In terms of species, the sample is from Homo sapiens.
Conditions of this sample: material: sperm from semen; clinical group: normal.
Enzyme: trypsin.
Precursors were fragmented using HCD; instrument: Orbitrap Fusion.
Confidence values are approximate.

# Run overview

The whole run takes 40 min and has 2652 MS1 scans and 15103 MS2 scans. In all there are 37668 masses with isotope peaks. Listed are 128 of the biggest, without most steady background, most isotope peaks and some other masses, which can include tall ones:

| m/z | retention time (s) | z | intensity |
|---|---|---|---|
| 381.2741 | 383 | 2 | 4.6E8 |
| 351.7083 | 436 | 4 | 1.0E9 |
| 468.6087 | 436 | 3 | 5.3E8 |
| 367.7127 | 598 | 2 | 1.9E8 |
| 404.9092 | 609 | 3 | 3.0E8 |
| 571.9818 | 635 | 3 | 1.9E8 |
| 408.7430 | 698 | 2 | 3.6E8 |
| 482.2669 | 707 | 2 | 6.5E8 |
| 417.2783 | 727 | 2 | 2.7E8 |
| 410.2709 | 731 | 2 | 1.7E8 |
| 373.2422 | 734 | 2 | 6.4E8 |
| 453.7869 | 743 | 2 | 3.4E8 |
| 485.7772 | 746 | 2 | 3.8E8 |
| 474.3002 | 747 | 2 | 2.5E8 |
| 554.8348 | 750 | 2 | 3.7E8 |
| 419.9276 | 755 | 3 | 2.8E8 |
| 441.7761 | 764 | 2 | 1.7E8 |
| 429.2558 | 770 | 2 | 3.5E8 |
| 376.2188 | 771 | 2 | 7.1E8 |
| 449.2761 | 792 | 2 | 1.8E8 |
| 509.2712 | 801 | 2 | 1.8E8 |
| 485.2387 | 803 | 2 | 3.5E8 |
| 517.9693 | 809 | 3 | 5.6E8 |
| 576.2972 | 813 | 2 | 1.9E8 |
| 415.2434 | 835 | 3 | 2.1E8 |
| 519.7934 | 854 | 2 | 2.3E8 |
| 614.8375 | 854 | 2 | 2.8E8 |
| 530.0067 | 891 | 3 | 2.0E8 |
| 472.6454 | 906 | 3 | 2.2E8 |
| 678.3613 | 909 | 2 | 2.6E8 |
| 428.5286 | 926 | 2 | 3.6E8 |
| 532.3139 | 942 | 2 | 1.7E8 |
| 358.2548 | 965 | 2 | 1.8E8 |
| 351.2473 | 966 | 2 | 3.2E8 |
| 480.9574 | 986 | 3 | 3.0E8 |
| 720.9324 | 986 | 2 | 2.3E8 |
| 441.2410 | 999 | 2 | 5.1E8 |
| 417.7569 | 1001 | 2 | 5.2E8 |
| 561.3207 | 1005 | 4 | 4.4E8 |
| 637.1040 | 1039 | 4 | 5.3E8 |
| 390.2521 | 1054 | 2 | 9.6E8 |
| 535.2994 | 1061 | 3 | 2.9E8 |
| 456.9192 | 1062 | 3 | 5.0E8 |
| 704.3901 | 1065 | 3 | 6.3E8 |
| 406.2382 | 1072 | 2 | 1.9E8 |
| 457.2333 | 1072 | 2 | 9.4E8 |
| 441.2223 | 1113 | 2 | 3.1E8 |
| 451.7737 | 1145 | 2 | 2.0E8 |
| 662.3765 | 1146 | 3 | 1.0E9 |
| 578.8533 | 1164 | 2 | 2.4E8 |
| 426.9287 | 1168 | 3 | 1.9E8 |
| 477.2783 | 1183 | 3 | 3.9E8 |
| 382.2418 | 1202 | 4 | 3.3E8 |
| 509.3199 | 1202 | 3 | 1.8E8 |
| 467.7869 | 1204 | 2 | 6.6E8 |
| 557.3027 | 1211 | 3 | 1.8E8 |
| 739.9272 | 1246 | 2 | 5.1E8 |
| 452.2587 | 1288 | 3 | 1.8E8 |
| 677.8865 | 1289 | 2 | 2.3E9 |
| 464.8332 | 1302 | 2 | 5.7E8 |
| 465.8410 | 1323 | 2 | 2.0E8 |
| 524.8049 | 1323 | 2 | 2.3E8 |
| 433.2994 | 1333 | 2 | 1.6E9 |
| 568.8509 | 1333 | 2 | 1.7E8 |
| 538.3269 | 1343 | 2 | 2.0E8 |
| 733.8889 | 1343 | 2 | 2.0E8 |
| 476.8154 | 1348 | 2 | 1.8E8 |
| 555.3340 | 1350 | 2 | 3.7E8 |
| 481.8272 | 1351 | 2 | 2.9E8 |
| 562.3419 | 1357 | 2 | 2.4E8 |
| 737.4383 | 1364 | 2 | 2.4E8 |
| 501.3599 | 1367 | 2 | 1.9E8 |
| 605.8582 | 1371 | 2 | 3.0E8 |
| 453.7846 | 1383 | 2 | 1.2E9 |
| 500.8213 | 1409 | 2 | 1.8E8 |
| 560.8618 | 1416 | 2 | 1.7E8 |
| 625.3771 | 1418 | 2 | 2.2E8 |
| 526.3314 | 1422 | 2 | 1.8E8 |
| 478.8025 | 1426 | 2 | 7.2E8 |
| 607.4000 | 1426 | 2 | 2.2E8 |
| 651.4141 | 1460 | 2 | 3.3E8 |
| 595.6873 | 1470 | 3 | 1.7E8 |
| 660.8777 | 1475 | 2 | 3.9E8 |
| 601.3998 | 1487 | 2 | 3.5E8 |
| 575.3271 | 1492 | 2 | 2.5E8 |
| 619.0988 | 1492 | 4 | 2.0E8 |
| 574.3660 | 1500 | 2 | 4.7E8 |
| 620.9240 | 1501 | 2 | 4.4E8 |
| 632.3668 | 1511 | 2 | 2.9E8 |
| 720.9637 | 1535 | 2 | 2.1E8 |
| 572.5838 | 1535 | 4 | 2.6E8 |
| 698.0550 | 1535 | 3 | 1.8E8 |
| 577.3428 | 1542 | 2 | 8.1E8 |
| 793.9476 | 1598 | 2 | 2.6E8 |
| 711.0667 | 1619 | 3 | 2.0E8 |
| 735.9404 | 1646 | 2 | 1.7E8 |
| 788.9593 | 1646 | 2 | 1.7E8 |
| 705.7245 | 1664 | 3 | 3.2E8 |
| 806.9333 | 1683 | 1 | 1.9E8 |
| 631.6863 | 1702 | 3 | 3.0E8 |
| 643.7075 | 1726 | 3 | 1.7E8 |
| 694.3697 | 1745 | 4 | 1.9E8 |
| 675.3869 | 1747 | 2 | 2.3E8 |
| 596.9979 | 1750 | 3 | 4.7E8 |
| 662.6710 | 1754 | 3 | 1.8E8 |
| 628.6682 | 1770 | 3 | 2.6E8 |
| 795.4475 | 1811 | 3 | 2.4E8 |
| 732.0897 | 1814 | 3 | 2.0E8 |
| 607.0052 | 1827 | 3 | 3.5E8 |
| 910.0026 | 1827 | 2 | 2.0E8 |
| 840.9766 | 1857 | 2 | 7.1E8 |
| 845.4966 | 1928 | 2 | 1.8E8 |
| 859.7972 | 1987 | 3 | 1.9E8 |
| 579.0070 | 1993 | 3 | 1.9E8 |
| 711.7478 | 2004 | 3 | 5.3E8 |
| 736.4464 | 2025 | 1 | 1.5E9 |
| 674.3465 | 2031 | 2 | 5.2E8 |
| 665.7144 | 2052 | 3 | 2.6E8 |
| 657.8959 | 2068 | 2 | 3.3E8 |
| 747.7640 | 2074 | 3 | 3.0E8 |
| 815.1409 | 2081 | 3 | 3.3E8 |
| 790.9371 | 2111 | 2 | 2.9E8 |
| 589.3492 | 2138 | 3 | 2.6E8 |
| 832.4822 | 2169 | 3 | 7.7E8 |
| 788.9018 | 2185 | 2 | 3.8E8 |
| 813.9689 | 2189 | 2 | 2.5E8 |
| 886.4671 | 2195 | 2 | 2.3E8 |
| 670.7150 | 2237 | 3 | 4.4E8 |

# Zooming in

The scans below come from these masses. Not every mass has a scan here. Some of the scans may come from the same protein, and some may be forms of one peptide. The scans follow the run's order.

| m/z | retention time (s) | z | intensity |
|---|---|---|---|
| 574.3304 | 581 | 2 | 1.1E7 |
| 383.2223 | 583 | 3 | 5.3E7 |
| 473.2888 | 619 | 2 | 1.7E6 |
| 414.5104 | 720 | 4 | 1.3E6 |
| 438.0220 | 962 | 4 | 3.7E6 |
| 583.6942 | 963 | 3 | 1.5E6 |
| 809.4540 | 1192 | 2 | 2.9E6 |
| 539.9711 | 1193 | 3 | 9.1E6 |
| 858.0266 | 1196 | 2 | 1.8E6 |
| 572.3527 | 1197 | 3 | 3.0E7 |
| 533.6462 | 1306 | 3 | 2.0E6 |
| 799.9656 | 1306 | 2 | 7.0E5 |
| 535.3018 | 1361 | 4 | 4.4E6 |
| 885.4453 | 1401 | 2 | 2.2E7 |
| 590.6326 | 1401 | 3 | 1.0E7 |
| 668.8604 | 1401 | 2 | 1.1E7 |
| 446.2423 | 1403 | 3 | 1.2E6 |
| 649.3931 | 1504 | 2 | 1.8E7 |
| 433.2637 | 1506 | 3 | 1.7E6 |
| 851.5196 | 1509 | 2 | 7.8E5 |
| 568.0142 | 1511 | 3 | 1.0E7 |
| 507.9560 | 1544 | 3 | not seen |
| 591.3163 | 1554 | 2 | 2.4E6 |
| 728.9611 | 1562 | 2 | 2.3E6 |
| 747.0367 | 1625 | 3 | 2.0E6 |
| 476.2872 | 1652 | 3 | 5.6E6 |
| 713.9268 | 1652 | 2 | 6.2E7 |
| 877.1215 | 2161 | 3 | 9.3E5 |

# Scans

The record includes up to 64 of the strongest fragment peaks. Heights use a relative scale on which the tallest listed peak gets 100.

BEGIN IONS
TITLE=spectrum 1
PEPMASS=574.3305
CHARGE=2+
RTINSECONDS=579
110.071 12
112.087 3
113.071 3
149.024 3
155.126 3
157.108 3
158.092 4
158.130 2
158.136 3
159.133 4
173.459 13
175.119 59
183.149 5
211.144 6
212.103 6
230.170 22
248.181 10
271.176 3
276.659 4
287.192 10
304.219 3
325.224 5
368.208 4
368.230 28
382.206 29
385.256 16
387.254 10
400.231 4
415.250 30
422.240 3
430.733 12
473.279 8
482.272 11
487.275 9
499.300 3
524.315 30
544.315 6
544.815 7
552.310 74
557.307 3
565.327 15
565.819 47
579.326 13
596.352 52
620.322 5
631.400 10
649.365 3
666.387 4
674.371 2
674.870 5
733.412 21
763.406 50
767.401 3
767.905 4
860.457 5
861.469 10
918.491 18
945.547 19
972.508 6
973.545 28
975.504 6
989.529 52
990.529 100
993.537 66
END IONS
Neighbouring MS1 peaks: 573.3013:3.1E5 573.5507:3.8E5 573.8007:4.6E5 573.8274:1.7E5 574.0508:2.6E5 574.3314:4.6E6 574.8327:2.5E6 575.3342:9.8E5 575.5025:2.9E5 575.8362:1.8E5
Peak identities:
175.119,y1 +R
385.256,y3 +PL
499.300,y4 +N
596.352,y5 +P
733.412,y6 +H
861.469,y7 +Q
287.192,b1 +[TMT6plex]-G
415.250,b2 +Q
552.310,b3 +H
649.365,b4 +P
763.406,b5 +N
382.206,b5(2+)
860.457,b6 +P
430.733,b6(2+)
973.545,b7 +L
487.275,b7(2+)
157.108,y1-H2O
158.092,y1-NH3
271.176,y2-NH3
368.230,y3-NH3
482.272,y4-NH3
579.326,y5-NH3
387.254,a2
524.315,a3
945.547,a7
565.327,prec-H2O(2+)
565.819,prec-NH3(2+)
183.149,internal PL-CO
211.144,internal PL
212.103,internal PN
422.240,internal PNPL
110.071,imm H
112.087,imm R-NH3
230.170,intact tag
What it could be:
* [TMT6plex]-GQHPNPLR - 99%
From: Platelet-activating factor acetylhydrolase IB subunit alpha1 (PAFAH1B3, Q15102)

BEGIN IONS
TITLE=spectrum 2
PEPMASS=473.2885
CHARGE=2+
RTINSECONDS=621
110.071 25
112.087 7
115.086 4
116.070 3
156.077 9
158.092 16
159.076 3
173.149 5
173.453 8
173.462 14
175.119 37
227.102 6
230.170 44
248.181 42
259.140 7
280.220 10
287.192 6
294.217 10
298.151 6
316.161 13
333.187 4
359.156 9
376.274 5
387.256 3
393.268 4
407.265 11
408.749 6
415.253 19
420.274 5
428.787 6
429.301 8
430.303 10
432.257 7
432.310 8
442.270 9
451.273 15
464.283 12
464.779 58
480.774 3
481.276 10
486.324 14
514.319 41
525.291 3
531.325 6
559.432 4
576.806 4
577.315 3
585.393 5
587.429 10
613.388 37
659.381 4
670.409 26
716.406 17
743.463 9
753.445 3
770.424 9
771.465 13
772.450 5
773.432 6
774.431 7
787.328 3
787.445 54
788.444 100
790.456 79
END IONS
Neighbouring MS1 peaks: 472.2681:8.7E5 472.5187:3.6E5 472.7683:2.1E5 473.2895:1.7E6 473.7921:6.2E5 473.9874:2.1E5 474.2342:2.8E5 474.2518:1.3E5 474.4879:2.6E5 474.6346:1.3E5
Peak identities:
175.119,y1 +R
333.187,y3 +GT
432.257,y4 +V
531.325,y5 +V
659.381,y6 +Q
287.192,b1 +[TMT6plex]-G
415.253,b2 +Q
514.319,b3 +V
613.388,b4 +V
670.409,b5 +G
158.092,y1-NH3
259.140,y2-NH3
316.161,y3-NH3
753.445,b6-H2O
387.256,a2
486.324,a3
585.393,a4
464.283,prec-H2O(2+)
464.779,prec-NH3(2+)
112.087,imm R-NH3
230.170,intact tag
What it could be:
* [TMT6plex]-GQVVGTR - 99%
From: Bifunctional 3'-phosphoadenosine 5'-phosphosulfate synthase 1 (PAPSS1, O43252) (or a close relative)

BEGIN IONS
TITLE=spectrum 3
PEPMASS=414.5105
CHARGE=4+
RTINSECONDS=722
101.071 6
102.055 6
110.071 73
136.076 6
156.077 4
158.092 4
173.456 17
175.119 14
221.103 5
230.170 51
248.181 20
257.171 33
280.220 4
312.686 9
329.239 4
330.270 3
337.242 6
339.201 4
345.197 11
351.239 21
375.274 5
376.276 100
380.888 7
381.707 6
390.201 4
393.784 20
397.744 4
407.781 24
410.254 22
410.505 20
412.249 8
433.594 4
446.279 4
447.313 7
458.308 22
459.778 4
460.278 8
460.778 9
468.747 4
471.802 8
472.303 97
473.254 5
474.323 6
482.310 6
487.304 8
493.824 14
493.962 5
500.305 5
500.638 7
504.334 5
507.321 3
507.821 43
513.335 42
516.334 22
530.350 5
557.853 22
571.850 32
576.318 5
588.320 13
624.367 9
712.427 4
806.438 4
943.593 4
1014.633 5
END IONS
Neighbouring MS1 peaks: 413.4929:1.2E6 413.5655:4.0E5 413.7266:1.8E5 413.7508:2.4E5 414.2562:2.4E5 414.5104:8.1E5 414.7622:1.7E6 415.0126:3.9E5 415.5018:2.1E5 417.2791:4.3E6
Peak identities:
376.276,y1 +K[TMT6plex]
513.335,y2 +H
257.171,y2(2+)
712.427,y4 +AQ
351.239,b2(2+) +[TMT6plex]-K[TMT6plex]N
407.781,b3(2+) +L
943.593,b4 +E
472.303,b4(2+)
1014.633,b5 +A
507.821,b5(2+)
571.850,b6(2+) +Q
624.367,y3-NH3
312.686,y3-NH3(2+)
410.254,prec-NH3(4+)
101.071,imm Q
102.055,imm E
110.071,imm H
230.170,intact tag
410.505,prec-NH3(4+) isotope
What it could be:
* [TMT6plex]-K[TMT6plex]NLEAQHK[TMT6plex] - 99%
From: Septin-7 (SEPTIN7, Q16181)

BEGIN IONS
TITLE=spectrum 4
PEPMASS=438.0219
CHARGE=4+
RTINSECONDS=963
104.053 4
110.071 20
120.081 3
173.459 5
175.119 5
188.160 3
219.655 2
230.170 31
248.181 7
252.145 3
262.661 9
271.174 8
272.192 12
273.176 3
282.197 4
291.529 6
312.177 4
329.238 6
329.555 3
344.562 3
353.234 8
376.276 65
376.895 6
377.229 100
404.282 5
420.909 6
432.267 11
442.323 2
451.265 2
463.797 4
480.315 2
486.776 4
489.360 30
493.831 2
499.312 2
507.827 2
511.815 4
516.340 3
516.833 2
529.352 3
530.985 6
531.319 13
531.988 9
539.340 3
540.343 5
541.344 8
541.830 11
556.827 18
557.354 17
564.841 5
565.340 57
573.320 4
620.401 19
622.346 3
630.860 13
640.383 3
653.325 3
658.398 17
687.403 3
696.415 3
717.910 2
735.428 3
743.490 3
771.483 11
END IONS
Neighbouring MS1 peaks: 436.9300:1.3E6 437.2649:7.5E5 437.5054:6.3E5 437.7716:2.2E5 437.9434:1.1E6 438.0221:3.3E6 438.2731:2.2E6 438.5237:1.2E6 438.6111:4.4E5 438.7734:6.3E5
Peak identities:
376.276,y1 +K[TMT6plex]
489.360,y2 +L
620.401,y3 +M
735.428,y4 +D
291.529,b3(3+) +[TMT6plex]-RK[TMT6plex]E
507.827,b5(2+) +AA
565.340,b6(2+) +D
377.229,b6(3+)
630.860,b7(2+) +M
420.909,b7(3+)
687.403,b8(2+) +L
463.797,b4-NH3(2+)
499.312,b5-NH3(2+)
556.827,b6-NH3(2+)
622.346,b7-NH3(2+)
104.053,imm M
230.170,intact tag
What it could be:
* [TMT6plex]-RK[TMT6plex]EAADMLK[TMT6plex] - 95%
From: Dynamin-1-like protein (DNM1L, O00429)

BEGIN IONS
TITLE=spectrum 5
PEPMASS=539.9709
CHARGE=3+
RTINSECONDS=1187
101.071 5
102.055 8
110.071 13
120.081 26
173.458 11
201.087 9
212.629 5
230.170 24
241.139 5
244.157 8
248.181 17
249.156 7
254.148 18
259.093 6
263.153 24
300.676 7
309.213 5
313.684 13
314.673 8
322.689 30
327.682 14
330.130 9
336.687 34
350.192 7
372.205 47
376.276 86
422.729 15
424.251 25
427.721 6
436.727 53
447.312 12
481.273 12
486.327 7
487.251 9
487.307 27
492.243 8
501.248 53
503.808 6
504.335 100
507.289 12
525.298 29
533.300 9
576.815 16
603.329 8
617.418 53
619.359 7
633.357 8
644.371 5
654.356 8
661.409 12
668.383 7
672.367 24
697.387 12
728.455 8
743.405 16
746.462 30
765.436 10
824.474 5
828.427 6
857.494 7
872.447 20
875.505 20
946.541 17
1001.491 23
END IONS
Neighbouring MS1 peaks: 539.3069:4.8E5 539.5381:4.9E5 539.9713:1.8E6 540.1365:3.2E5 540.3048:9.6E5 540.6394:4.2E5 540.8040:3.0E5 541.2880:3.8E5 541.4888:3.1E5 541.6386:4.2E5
Peak identities:
376.276,y1 +K[TMT6plex]
504.335,y2 +Q
617.418,y3 +L
309.213,y3(2+)
746.462,y4 +E
875.505,y5 +E
946.541,y6 +A
424.251,b2 +[TMT6plex]-GH
212.629,b2(2+)
525.298,b3 +T
263.153,b3(2+)
672.367,b4 +F
336.687,b4(2+)
743.405,b5 +A
372.205,b5(2+)
872.447,b6 +E
436.727,b6(2+)
1001.491,b7 +E
501.248,b7(2+)
486.327,y2-H2O
487.307,y2-NH3
244.157,y2-NH3(2+)
728.455,y4-H2O
857.494,y5-H2O
507.289,b3-H2O
254.148,b3-H2O(2+)
654.356,b4-H2O
327.682,b4-H2O(2+)
427.721,b6-H2O(2+)
492.243,b7-H2O(2+)
644.371,a4
201.087,internal AE
259.093,internal EE
330.130,internal AEE
101.071,imm Q
102.055,imm E
110.071,imm H
120.081,imm F
230.170,intact tag
What it could be:
* [TMT6plex]-GHTFAEELQK[TMT6plex] - 99%
From: Corrinoid adenosyltransferase MMAB (MMAB, Q96EY8)

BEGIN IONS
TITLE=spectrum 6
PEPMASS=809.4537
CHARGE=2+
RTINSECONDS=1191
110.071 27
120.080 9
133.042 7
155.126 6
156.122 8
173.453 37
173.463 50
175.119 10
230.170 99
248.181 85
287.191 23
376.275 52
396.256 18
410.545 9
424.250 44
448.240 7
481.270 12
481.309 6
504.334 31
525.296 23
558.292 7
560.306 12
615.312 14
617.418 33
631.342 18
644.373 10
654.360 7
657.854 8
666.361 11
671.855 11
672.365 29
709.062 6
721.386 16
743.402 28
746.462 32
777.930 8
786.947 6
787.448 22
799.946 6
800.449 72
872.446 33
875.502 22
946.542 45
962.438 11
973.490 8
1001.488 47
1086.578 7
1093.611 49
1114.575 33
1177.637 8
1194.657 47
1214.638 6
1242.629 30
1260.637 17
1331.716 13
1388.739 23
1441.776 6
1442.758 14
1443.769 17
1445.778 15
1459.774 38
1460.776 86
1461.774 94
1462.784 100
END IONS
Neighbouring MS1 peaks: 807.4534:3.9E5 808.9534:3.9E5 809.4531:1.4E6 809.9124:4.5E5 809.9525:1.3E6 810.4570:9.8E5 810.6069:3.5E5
Same neutral mass as scan 5, in a different charge state and at about the same time. Shared peaks include that scan's b6, b7, y1, y2, y3, y4, y5 and y6.
Peak identities:
376.275,y1 +K[TMT6plex]
504.334,y2 +Q
617.418,y3 +L
746.462,y4 +E
875.502,y5 +E
946.542,y6 +A
1093.611,y7 +F
1194.657,y8 +T
1331.716,y9 +H
666.361,y9(2+)
287.191,b1 +[TMT6plex]-G
424.250,b2 +H
525.296,b3 +T
672.365,b4 +F
743.402,b5 +A
872.446,b6 +E
1001.488,b7 +E
1114.575,b8 +L
1242.629,b9 +Q
1177.637,y8-NH3
657.854,y9-NH3(2+)
654.360,b4-H2O
396.256,a2
644.373,a4
973.490,a7
1086.578,a8
1214.638,a9
800.449,prec-H2O(2+)
110.071,imm H
120.080,imm F
230.170,intact tag
What it could be:
* [TMT6plex]-GHTFAEELQK[TMT6plex] - 99%
From: Corrinoid adenosyltransferase MMAB (MMAB, Q96EY8)

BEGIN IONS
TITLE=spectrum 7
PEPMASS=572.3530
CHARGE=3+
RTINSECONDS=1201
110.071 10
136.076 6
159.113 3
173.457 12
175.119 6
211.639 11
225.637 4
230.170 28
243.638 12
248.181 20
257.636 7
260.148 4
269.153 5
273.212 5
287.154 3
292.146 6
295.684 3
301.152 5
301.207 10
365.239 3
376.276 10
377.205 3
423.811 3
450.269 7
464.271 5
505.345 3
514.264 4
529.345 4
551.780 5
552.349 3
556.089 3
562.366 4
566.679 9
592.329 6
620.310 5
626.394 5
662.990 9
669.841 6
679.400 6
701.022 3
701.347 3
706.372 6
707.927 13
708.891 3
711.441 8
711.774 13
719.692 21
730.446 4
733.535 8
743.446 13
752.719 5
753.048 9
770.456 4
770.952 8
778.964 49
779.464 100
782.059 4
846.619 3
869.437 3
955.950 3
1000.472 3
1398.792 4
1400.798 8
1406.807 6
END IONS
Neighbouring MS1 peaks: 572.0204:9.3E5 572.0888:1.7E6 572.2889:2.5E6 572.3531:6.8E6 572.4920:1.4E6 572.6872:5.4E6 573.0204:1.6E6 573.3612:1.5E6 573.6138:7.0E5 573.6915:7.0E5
Peak identities:
376.276,y1 +K[TMT6plex]
733.535,y2 +K[TMT6plex]
846.619,y3 +I
423.811,y3(2+)
505.345,y4(2+) +Y
562.366,y5(2+) +N
626.394,y6(2+) +Q
707.927,y7(2+) +Y
301.207,b1 +[TMT6plex]-A
464.271,b2 +Y
592.329,b3 +Q
706.372,b4 +N
869.437,b5 +Y
273.212,a1
566.679,prec-NH3(3+)
136.076,imm Y
230.170,intact tag
What it could be:
* [TMT6plex]-AYQNYIK[TMT6plex]K[TMT6plex] - 99%
From: Neprilysin (MME, P08473)

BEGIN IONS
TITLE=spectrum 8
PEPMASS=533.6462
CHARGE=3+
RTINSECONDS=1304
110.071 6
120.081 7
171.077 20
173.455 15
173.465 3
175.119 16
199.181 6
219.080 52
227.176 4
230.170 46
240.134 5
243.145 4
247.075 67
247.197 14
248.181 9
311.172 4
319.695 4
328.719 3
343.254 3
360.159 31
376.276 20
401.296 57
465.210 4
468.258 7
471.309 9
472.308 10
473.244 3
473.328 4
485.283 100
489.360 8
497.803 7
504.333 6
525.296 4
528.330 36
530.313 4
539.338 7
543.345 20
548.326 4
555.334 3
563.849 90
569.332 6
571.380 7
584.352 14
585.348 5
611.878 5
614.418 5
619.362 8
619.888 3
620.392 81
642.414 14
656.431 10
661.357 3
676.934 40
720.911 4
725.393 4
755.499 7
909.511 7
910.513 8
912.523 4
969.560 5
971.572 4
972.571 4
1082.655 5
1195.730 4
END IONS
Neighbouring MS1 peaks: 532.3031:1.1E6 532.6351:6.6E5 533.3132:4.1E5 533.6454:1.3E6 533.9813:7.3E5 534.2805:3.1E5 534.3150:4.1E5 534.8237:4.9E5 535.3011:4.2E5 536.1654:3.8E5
Peak identities:
175.119,y1 +R
485.283,y5
243.145,y5(2+)
584.352,y6 +V
471.309,y7(2+) +K[TMT6plex]
528.330,y8(2+) +N
563.849,y9(2+) +A
620.392,y10(2+) +L
676.934,y11(2+) +L
247.075,b2 +DM
360.159,b3 +L
473.244,b4 +L
468.258,y5-NH3
555.334,y9-NH3(2+)
611.878,y10-NH3(2+)
219.080,a2
199.181,internal LL-CO
227.176,internal LL
240.134,internal PAA
311.172,internal PAAA
472.308,internal NK[TMT6plex]
543.345,internal ANK[TMT6plex]
571.380,internal NK[TMT6plex]V
642.414,internal ANK[TMT6plex]V
656.431,internal LANK[TMT6plex]
230.170,intact tag
What it could be:
* DMLLANK[TMT6plex]VPAAAR - 99%
From: Large ribosomal subunit protein uL10 (RPLP0, P05388) (or a close relative)

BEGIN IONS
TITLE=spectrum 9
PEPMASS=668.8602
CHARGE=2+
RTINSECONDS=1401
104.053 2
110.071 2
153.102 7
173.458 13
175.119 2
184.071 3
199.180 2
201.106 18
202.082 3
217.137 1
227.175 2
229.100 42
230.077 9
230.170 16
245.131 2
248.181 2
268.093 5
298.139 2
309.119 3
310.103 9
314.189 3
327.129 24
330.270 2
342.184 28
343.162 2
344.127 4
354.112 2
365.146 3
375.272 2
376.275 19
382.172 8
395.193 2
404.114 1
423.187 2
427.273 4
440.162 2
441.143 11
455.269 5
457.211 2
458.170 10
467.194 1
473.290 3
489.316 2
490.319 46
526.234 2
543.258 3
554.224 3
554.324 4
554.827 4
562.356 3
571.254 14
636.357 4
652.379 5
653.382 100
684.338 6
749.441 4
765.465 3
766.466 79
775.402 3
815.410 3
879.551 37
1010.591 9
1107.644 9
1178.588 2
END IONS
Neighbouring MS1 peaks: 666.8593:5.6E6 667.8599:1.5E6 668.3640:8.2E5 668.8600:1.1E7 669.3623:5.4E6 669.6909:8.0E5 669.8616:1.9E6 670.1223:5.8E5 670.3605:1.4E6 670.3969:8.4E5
Peak identities:
376.275,y1 +K[TMT6plex]
490.319,y2 +N
653.382,y3 +Y
766.466,y4 +L
879.551,y5 +L
1010.591,y6 +M
1107.644,y7 +P
554.324,y7(2+)
230.077,b2 +ND
327.129,b3 +P
458.170,b4 +M
571.254,b5 +L
684.338,b6 +L
473.290,y2-NH3
636.357,y3-NH3
749.441,y4-NH3
309.119,b3-H2O
310.103,b3-NH3
440.162,b4-H2O
441.143,b4-NH3
554.224,b5-NH3
202.082,a2
543.258,a5
199.180,internal LL-CO
201.106,internal PM-CO
217.137,internal ML-CO
227.175,internal LL
229.100,internal PM
245.131,internal ML
342.184,internal PML
344.127,internal DPM
455.269,internal PMLL
457.211,internal DPML
104.053,imm M
230.170,intact tag
554.827,y7(2+) isotope
What it could be:
* NDPMLLYNK[TMT6plex] - 99%
From: Neprilysin (MME, P08473)

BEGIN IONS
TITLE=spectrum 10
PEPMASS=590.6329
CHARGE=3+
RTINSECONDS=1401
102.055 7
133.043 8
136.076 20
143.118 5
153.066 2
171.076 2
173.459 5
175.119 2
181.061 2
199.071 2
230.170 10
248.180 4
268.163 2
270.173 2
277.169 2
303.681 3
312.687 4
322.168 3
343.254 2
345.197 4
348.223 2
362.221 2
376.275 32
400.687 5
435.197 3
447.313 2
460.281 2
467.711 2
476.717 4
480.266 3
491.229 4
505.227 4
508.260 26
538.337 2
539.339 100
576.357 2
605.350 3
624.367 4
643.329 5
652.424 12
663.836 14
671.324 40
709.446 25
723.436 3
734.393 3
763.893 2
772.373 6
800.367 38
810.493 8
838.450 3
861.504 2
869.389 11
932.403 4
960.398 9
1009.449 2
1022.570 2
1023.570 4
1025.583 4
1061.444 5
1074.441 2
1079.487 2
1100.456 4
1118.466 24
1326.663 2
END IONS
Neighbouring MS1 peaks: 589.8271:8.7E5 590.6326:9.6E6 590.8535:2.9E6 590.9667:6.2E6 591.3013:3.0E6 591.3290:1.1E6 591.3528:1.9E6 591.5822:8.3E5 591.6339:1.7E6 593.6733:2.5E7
Peak identities:
376.275,y1 +K[TMT6plex]
539.339,y2 +Y
270.173,y2(2+)
652.424,y3 +I
709.446,y4 +G
810.493,y5 +T
345.197,b1 +[TMT6plex]-D
508.260,b2 +Y
671.324,b3 +Y
800.367,b4 +E
960.398,b5 +C[Carbamidomethyl]
1061.444,b6 +T
1118.466,b7 +G
1100.456,b7-H2O
480.266,a2
643.329,a3
772.373,a4
932.403,a5
102.055,imm E
133.043,imm C(cam)
136.076,imm Y
230.170,intact tag
What it could be:
* [TMT6plex]-DYYEC[Carbamidomethyl]TGIYK[TMT6plex] - 99%
From: Neprilysin (MME, P08473)

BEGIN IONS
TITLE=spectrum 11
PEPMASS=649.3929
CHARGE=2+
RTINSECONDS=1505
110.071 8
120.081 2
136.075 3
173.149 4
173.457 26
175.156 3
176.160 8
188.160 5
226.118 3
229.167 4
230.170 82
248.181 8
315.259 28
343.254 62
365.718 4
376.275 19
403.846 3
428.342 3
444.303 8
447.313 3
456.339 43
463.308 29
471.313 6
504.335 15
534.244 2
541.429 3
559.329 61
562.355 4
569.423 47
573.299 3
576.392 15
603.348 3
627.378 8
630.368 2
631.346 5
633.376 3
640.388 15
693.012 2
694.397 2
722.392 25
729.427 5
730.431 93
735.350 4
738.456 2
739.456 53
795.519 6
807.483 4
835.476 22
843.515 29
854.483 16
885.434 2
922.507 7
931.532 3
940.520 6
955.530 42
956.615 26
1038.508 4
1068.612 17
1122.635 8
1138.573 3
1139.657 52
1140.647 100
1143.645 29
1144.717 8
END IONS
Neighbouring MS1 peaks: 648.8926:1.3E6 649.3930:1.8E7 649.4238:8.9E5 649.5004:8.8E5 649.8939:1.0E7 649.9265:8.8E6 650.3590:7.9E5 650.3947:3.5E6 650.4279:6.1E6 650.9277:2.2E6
Peak identities:
376.275,y1 +K[TMT6plex]
463.308,y2 +S
576.392,y3 +I
739.456,y4 +Y
854.483,y5 +D
955.530,y6 +T
343.254,b1 +[TMT6plex]-L
444.303,b2 +T
559.329,b3 +D
722.392,b4 +Y
835.476,b5 +I
922.507,b6 +S
315.259,a1
694.397,a4
807.483,a5
640.388,prec-H2O(2+)
136.075,imm Y
230.170,intact tag
What it could be:
* [TMT6plex]-LTDYISK[TMT6plex] - 99%
From: PRA1 family protein 3 (ARL6IP5, O75915)
Probable second peptide in the scan: [TMT6plex]-IILPEGAK[TMT6plex]/2 at m/z 649.93, with y2 447.313, b2 456.339, y3 504.335, b3 569.423, y4 633.376, y5 730.431, b5 795.519, y6 843.515

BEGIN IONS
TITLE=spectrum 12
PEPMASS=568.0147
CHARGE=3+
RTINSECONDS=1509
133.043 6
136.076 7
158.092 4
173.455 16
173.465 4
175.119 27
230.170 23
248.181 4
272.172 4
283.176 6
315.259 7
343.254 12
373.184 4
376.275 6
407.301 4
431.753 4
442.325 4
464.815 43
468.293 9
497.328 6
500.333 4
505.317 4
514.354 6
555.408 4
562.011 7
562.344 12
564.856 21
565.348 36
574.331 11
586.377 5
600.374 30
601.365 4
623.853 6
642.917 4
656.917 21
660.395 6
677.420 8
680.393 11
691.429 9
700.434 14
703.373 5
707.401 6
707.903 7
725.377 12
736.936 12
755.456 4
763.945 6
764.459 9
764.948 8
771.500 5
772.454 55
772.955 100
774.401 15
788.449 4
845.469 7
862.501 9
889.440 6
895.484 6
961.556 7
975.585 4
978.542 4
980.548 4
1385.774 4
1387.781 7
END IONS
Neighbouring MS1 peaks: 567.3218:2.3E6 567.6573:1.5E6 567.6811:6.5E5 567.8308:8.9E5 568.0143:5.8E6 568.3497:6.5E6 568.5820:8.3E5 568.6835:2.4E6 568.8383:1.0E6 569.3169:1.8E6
Peak identities:
175.119,y1 +R
574.331,y5
703.373,y6 +E
889.440,y8 +DA
623.853,y9(2+) +K[TMT6plex]
680.393,y10(2+) +L
343.254,b1 +[TMT6plex]-L
407.301,b3(2+) +LK[TMT6plex]
464.815,b4(2+) +D
500.333,b5(2+) +A
564.856,b6(2+) +E
600.374,b7(2+) +A
656.917,b8(2+) +L
700.434,b9(2+) +S
764.459,b10(2+) +Q
158.092,y1-NH3
373.184,y3-NH3
691.429,b9-H2O(2+)
755.456,b10-H2O(2+)
315.259,a1
562.011,prec-H2O(3+)
562.344,prec-NH3(3+)
586.377,internal LK[TMT6plex]D
230.170,intact tag
What it could be:
* [TMT6plex]-LLK[TMT6plex]DAEALSQR - 99%
From: Myosin-10 (MYH10, P35580)

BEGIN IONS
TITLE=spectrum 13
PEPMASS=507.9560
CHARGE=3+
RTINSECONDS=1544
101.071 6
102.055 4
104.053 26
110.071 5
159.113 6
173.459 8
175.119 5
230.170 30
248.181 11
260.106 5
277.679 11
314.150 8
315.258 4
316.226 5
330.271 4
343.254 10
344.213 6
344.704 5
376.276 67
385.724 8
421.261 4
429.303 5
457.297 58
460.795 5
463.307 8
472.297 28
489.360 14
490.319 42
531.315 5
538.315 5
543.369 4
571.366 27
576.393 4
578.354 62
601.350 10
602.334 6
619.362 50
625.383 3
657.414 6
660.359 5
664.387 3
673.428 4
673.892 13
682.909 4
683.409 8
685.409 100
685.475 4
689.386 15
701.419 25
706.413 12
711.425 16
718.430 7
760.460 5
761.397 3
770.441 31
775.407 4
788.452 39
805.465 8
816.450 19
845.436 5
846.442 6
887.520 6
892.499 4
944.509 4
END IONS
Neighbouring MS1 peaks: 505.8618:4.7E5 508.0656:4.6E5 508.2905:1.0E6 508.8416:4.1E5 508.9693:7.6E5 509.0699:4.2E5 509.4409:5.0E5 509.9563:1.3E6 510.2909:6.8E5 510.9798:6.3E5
Peak identities:
376.276,y1 +K[TMT6plex]
578.354,y3 +AM
706.413,y4 +Q
343.254,b1 +[TMT6plex]-L
472.297,b2 +E
571.366,b3 +V
685.409,b4 +N
816.450,b5 +M
944.509,b6 +Q
689.386,y4-NH3
315.258,a1
543.369,a3
657.414,a4
788.452,a5
260.106,internal MQ
101.071,imm Q
102.055,imm E
104.053,imm M
230.170,intact tag
What it could be:
* [TMT6plex]-LEVNMQAMK[TMT6plex] - 99%
From: Myosin-10 (MYH10, P35580)

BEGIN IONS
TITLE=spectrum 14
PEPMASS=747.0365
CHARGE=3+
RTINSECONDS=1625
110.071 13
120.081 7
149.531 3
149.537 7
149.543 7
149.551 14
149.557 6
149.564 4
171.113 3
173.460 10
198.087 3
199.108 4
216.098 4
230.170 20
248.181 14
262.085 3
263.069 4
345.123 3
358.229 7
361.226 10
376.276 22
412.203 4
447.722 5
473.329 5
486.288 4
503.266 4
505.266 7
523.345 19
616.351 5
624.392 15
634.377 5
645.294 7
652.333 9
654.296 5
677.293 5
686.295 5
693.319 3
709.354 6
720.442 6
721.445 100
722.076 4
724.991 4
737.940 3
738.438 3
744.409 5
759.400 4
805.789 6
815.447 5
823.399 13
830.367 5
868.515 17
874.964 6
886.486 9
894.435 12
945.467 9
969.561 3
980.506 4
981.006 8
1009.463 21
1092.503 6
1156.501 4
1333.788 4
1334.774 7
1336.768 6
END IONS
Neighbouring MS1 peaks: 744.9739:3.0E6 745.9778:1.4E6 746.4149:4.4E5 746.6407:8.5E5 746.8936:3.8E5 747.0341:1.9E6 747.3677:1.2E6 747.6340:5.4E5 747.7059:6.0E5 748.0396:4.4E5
Peak identities:
376.276,y1 +K[TMT6plex]
523.345,y2 +F
624.392,y3 +T
721.445,y4 +P
361.226,y4(2+)
868.515,y5 +F
969.561,y6 +T
358.229,b1 +[TMT6plex]-Q
505.266,b2 +M[Oxidation]
652.333,b3 +F
709.354,b4 +G
823.399,b5 +N
894.435,b6 +A
1009.463,b7 +D
1156.501,b8 +M[Oxidation]
759.400,b5-CH4SO
945.467,b7-CH4SO
1092.503,b8-CH4SO
171.113,internal PT-CO
198.087,internal NT-H2O
199.108,internal PT
216.098,internal NT
262.085,internal M[Oxidation]N
263.069,internal DM[Oxidation]
120.081,imm F
230.170,intact tag
What it could be:
* [TMT6plex]-QM[Oxidation]FGNADM[Oxidation]NTFPTFK[TMT6plex] - 99%
From: ATP synthase peripheral stalk subunit F6, mitochondrial (ATP5PF, P18859)

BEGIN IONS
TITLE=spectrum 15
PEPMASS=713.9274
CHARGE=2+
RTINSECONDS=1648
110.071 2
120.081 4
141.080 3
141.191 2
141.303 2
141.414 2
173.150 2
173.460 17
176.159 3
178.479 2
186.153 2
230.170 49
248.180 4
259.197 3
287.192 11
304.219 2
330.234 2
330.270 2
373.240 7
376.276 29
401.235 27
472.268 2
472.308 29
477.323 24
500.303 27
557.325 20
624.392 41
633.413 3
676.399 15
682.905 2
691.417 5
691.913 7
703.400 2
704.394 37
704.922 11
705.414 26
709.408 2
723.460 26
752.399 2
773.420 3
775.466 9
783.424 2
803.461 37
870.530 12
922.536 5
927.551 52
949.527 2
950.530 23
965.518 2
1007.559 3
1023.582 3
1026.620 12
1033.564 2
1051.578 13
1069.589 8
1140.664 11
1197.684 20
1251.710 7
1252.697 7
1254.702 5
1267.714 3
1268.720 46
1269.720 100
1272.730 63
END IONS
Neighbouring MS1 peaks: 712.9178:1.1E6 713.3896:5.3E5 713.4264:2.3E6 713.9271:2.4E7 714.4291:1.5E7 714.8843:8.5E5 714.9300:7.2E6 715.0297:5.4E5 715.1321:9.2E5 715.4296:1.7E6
Peak identities:
376.276,y1 +K[TMT6plex]
477.323,y2 +T
624.392,y3 +F
723.460,y4 +V
870.530,y5 +F
927.551,y6 +G
1026.620,y7 +V
1140.664,y8 +N
287.192,b1 +[TMT6plex]-G
401.235,b2 +N
500.303,b3 +V
557.325,b4 +G
704.394,b5 +F
803.461,b6 +V
950.530,b7 +F
1051.578,b8 +T
1033.564,b8-H2O
259.197,a1
373.240,a2
472.308,a3
676.399,a5
775.466,a6
922.536,a7
1023.582,a8
704.922,prec-H2O(2+)
705.414,prec-NH3(2+)
120.081,imm F
230.170,intact tag
What it could be:
* [TMT6plex]-GNVGFVFTK[TMT6plex] - 99%
From: Large ribosomal subunit protein uL10 (RPLP0, P05388) (or a close relative)

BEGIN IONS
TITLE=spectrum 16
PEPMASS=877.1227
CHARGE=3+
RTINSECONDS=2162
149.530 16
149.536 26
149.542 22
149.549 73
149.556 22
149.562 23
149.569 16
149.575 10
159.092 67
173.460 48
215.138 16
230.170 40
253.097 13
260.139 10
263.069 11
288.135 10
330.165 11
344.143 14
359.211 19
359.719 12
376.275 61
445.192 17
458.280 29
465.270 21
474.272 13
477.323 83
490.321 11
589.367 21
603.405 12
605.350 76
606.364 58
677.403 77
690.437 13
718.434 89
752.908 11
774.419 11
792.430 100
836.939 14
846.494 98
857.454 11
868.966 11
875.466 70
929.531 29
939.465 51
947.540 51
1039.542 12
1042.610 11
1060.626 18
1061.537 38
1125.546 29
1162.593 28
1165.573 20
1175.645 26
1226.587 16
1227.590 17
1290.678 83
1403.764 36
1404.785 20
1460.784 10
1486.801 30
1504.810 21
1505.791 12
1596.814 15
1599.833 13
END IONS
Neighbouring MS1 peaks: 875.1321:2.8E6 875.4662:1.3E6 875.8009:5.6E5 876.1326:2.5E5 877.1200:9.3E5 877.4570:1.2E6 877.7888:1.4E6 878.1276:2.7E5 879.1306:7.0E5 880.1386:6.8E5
Peak identities:
376.275,y1 +K[TMT6plex]
477.323,y2 +T
606.364,y3 +E
677.403,y4 +A
792.430,y5 +D
939.465,y6 +M[Oxidation]
1125.546,y7 +W
1226.587,y8 +T
359.211,b1 +[TMT6plex]-E
458.280,b2 +V
605.350,b3 +F
718.434,b4 +I
846.494,b5 +Q
947.540,b6 +T
1060.626,b7 +L
1175.645,b8 +D
1290.678,b9 +D
1403.764,b10 +L
1504.810,b11 +T
774.419,y5-H2O
875.466,y6-CH4SO
1162.593,y8-CH4SO
929.531,b6-H2O
1042.610,b7-H2O
1486.801,b11-H2O
690.437,a4
215.138,internal TL
260.139,internal TW-CO
263.069,internal M[Oxidation]D
288.135,internal TW
330.165,internal TLD
344.143,internal LDD
445.192,internal TLDD
159.092,imm W
230.170,intact tag
1227.590,y8 isotope
What it could be:
* [TMT6plex]-EVFIQTLDDLTWM[Oxidation]DAETK[TMT6plex] - 99%
From: Neprilysin (MME, P08473)

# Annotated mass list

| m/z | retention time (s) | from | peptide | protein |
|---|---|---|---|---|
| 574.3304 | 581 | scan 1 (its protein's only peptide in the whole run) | [TMT6plex]-GQHPNPLR | PAFAH1B3 (rests on one peptide) |
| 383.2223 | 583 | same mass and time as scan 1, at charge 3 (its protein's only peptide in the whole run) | [TMT6plex]-GQHPNPLR | PAFAH1B3 (rests on one peptide) |
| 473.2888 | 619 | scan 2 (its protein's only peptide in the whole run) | [TMT6plex]-GQVVGTR | PAPSS1 (or a close relative) (rests on one peptide) |
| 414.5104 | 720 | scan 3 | [TMT6plex]-K[TMT6plex]NLEAQHK[TMT6plex] | SEPTIN7 |
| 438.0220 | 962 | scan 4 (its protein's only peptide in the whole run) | [TMT6plex]-RK[TMT6plex]EAADMLK[TMT6plex] | DNM1L (rests on one peptide) |
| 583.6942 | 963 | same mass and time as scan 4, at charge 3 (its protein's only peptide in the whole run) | [TMT6plex]-RK[TMT6plex]EAADMLK[TMT6plex] | DNM1L (rests on one peptide) |
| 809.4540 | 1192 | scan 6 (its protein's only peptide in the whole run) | [TMT6plex]-GHTFAEELQK[TMT6plex] | MMAB (rests on one peptide) |
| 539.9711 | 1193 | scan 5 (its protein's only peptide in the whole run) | [TMT6plex]-GHTFAEELQK[TMT6plex] | MMAB (rests on one peptide) |
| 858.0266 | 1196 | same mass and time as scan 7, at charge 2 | [TMT6plex]-AYQNYIK[TMT6plex]K[TMT6plex] | MME |
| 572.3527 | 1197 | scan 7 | [TMT6plex]-AYQNYIK[TMT6plex]K[TMT6plex] | MME |
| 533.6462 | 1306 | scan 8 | DMLLANK[TMT6plex]VPAAAR | RPLP0 (or a close relative) |
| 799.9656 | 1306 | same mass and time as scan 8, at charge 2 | DMLLANK[TMT6plex]VPAAAR | RPLP0 (or a close relative) |
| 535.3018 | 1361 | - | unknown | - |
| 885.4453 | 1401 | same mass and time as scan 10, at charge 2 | [TMT6plex]-DYYEC[Carbamidomethyl]TGIYK[TMT6plex] | MME |
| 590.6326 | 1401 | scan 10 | [TMT6plex]-DYYEC[Carbamidomethyl]TGIYK[TMT6plex] | MME |
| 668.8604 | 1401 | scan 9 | NDPMLLYNK[TMT6plex] | MME |
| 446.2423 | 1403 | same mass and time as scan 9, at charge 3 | NDPMLLYNK[TMT6plex] | MME |
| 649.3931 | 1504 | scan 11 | [TMT6plex]-LTDYISK[TMT6plex] | ARL6IP5 |
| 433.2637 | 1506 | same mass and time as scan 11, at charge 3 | [TMT6plex]-LTDYISK[TMT6plex] | ARL6IP5 |
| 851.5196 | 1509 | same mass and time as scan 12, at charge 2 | [TMT6plex]-LLK[TMT6plex]DAEALSQR | MYH10 |
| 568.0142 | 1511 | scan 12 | [TMT6plex]-LLK[TMT6plex]DAEALSQR | MYH10 |
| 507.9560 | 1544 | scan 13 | [TMT6plex]-LEVNMQAMK[TMT6plex] | MYH10 |
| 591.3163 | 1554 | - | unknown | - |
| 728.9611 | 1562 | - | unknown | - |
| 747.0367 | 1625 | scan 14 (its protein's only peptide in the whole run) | [TMT6plex]-QM[Oxidation]FGNADM[Oxidation]NTFPTFK[TMT6plex] | ATP5PF (rests on one peptide) |
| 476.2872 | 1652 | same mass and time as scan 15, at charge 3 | [TMT6plex]-GNVGFVFTK[TMT6plex] | RPLP0 (or a close relative) |
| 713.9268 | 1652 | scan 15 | [TMT6plex]-GNVGFVFTK[TMT6plex] | RPLP0 (or a close relative) |
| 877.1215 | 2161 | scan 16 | [TMT6plex]-EVFIQTLDDLTWM[Oxidation]DAETK[TMT6plex] | MME |

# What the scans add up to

- Scans 7, 9, 10 and 16: 4 peptides of Neprilysin (MME, P08473). These scans cover residues 230-239, 294-302, 449-466 and 661-668 of its 750 residues.
- Scans 8 and 15: 2 peptides of Large ribosomal subunit protein uL10 (RPLP0, P05388). These scans cover residues 84-92 and 100-112 of its 317 residues. Each could also come from a close relative.
- Scans 12 and 13: 2 peptides of Myosin-10 (MYH10, P35580). These scans cover residues 1397-1407 and 1565-1573 of its 1976 residues.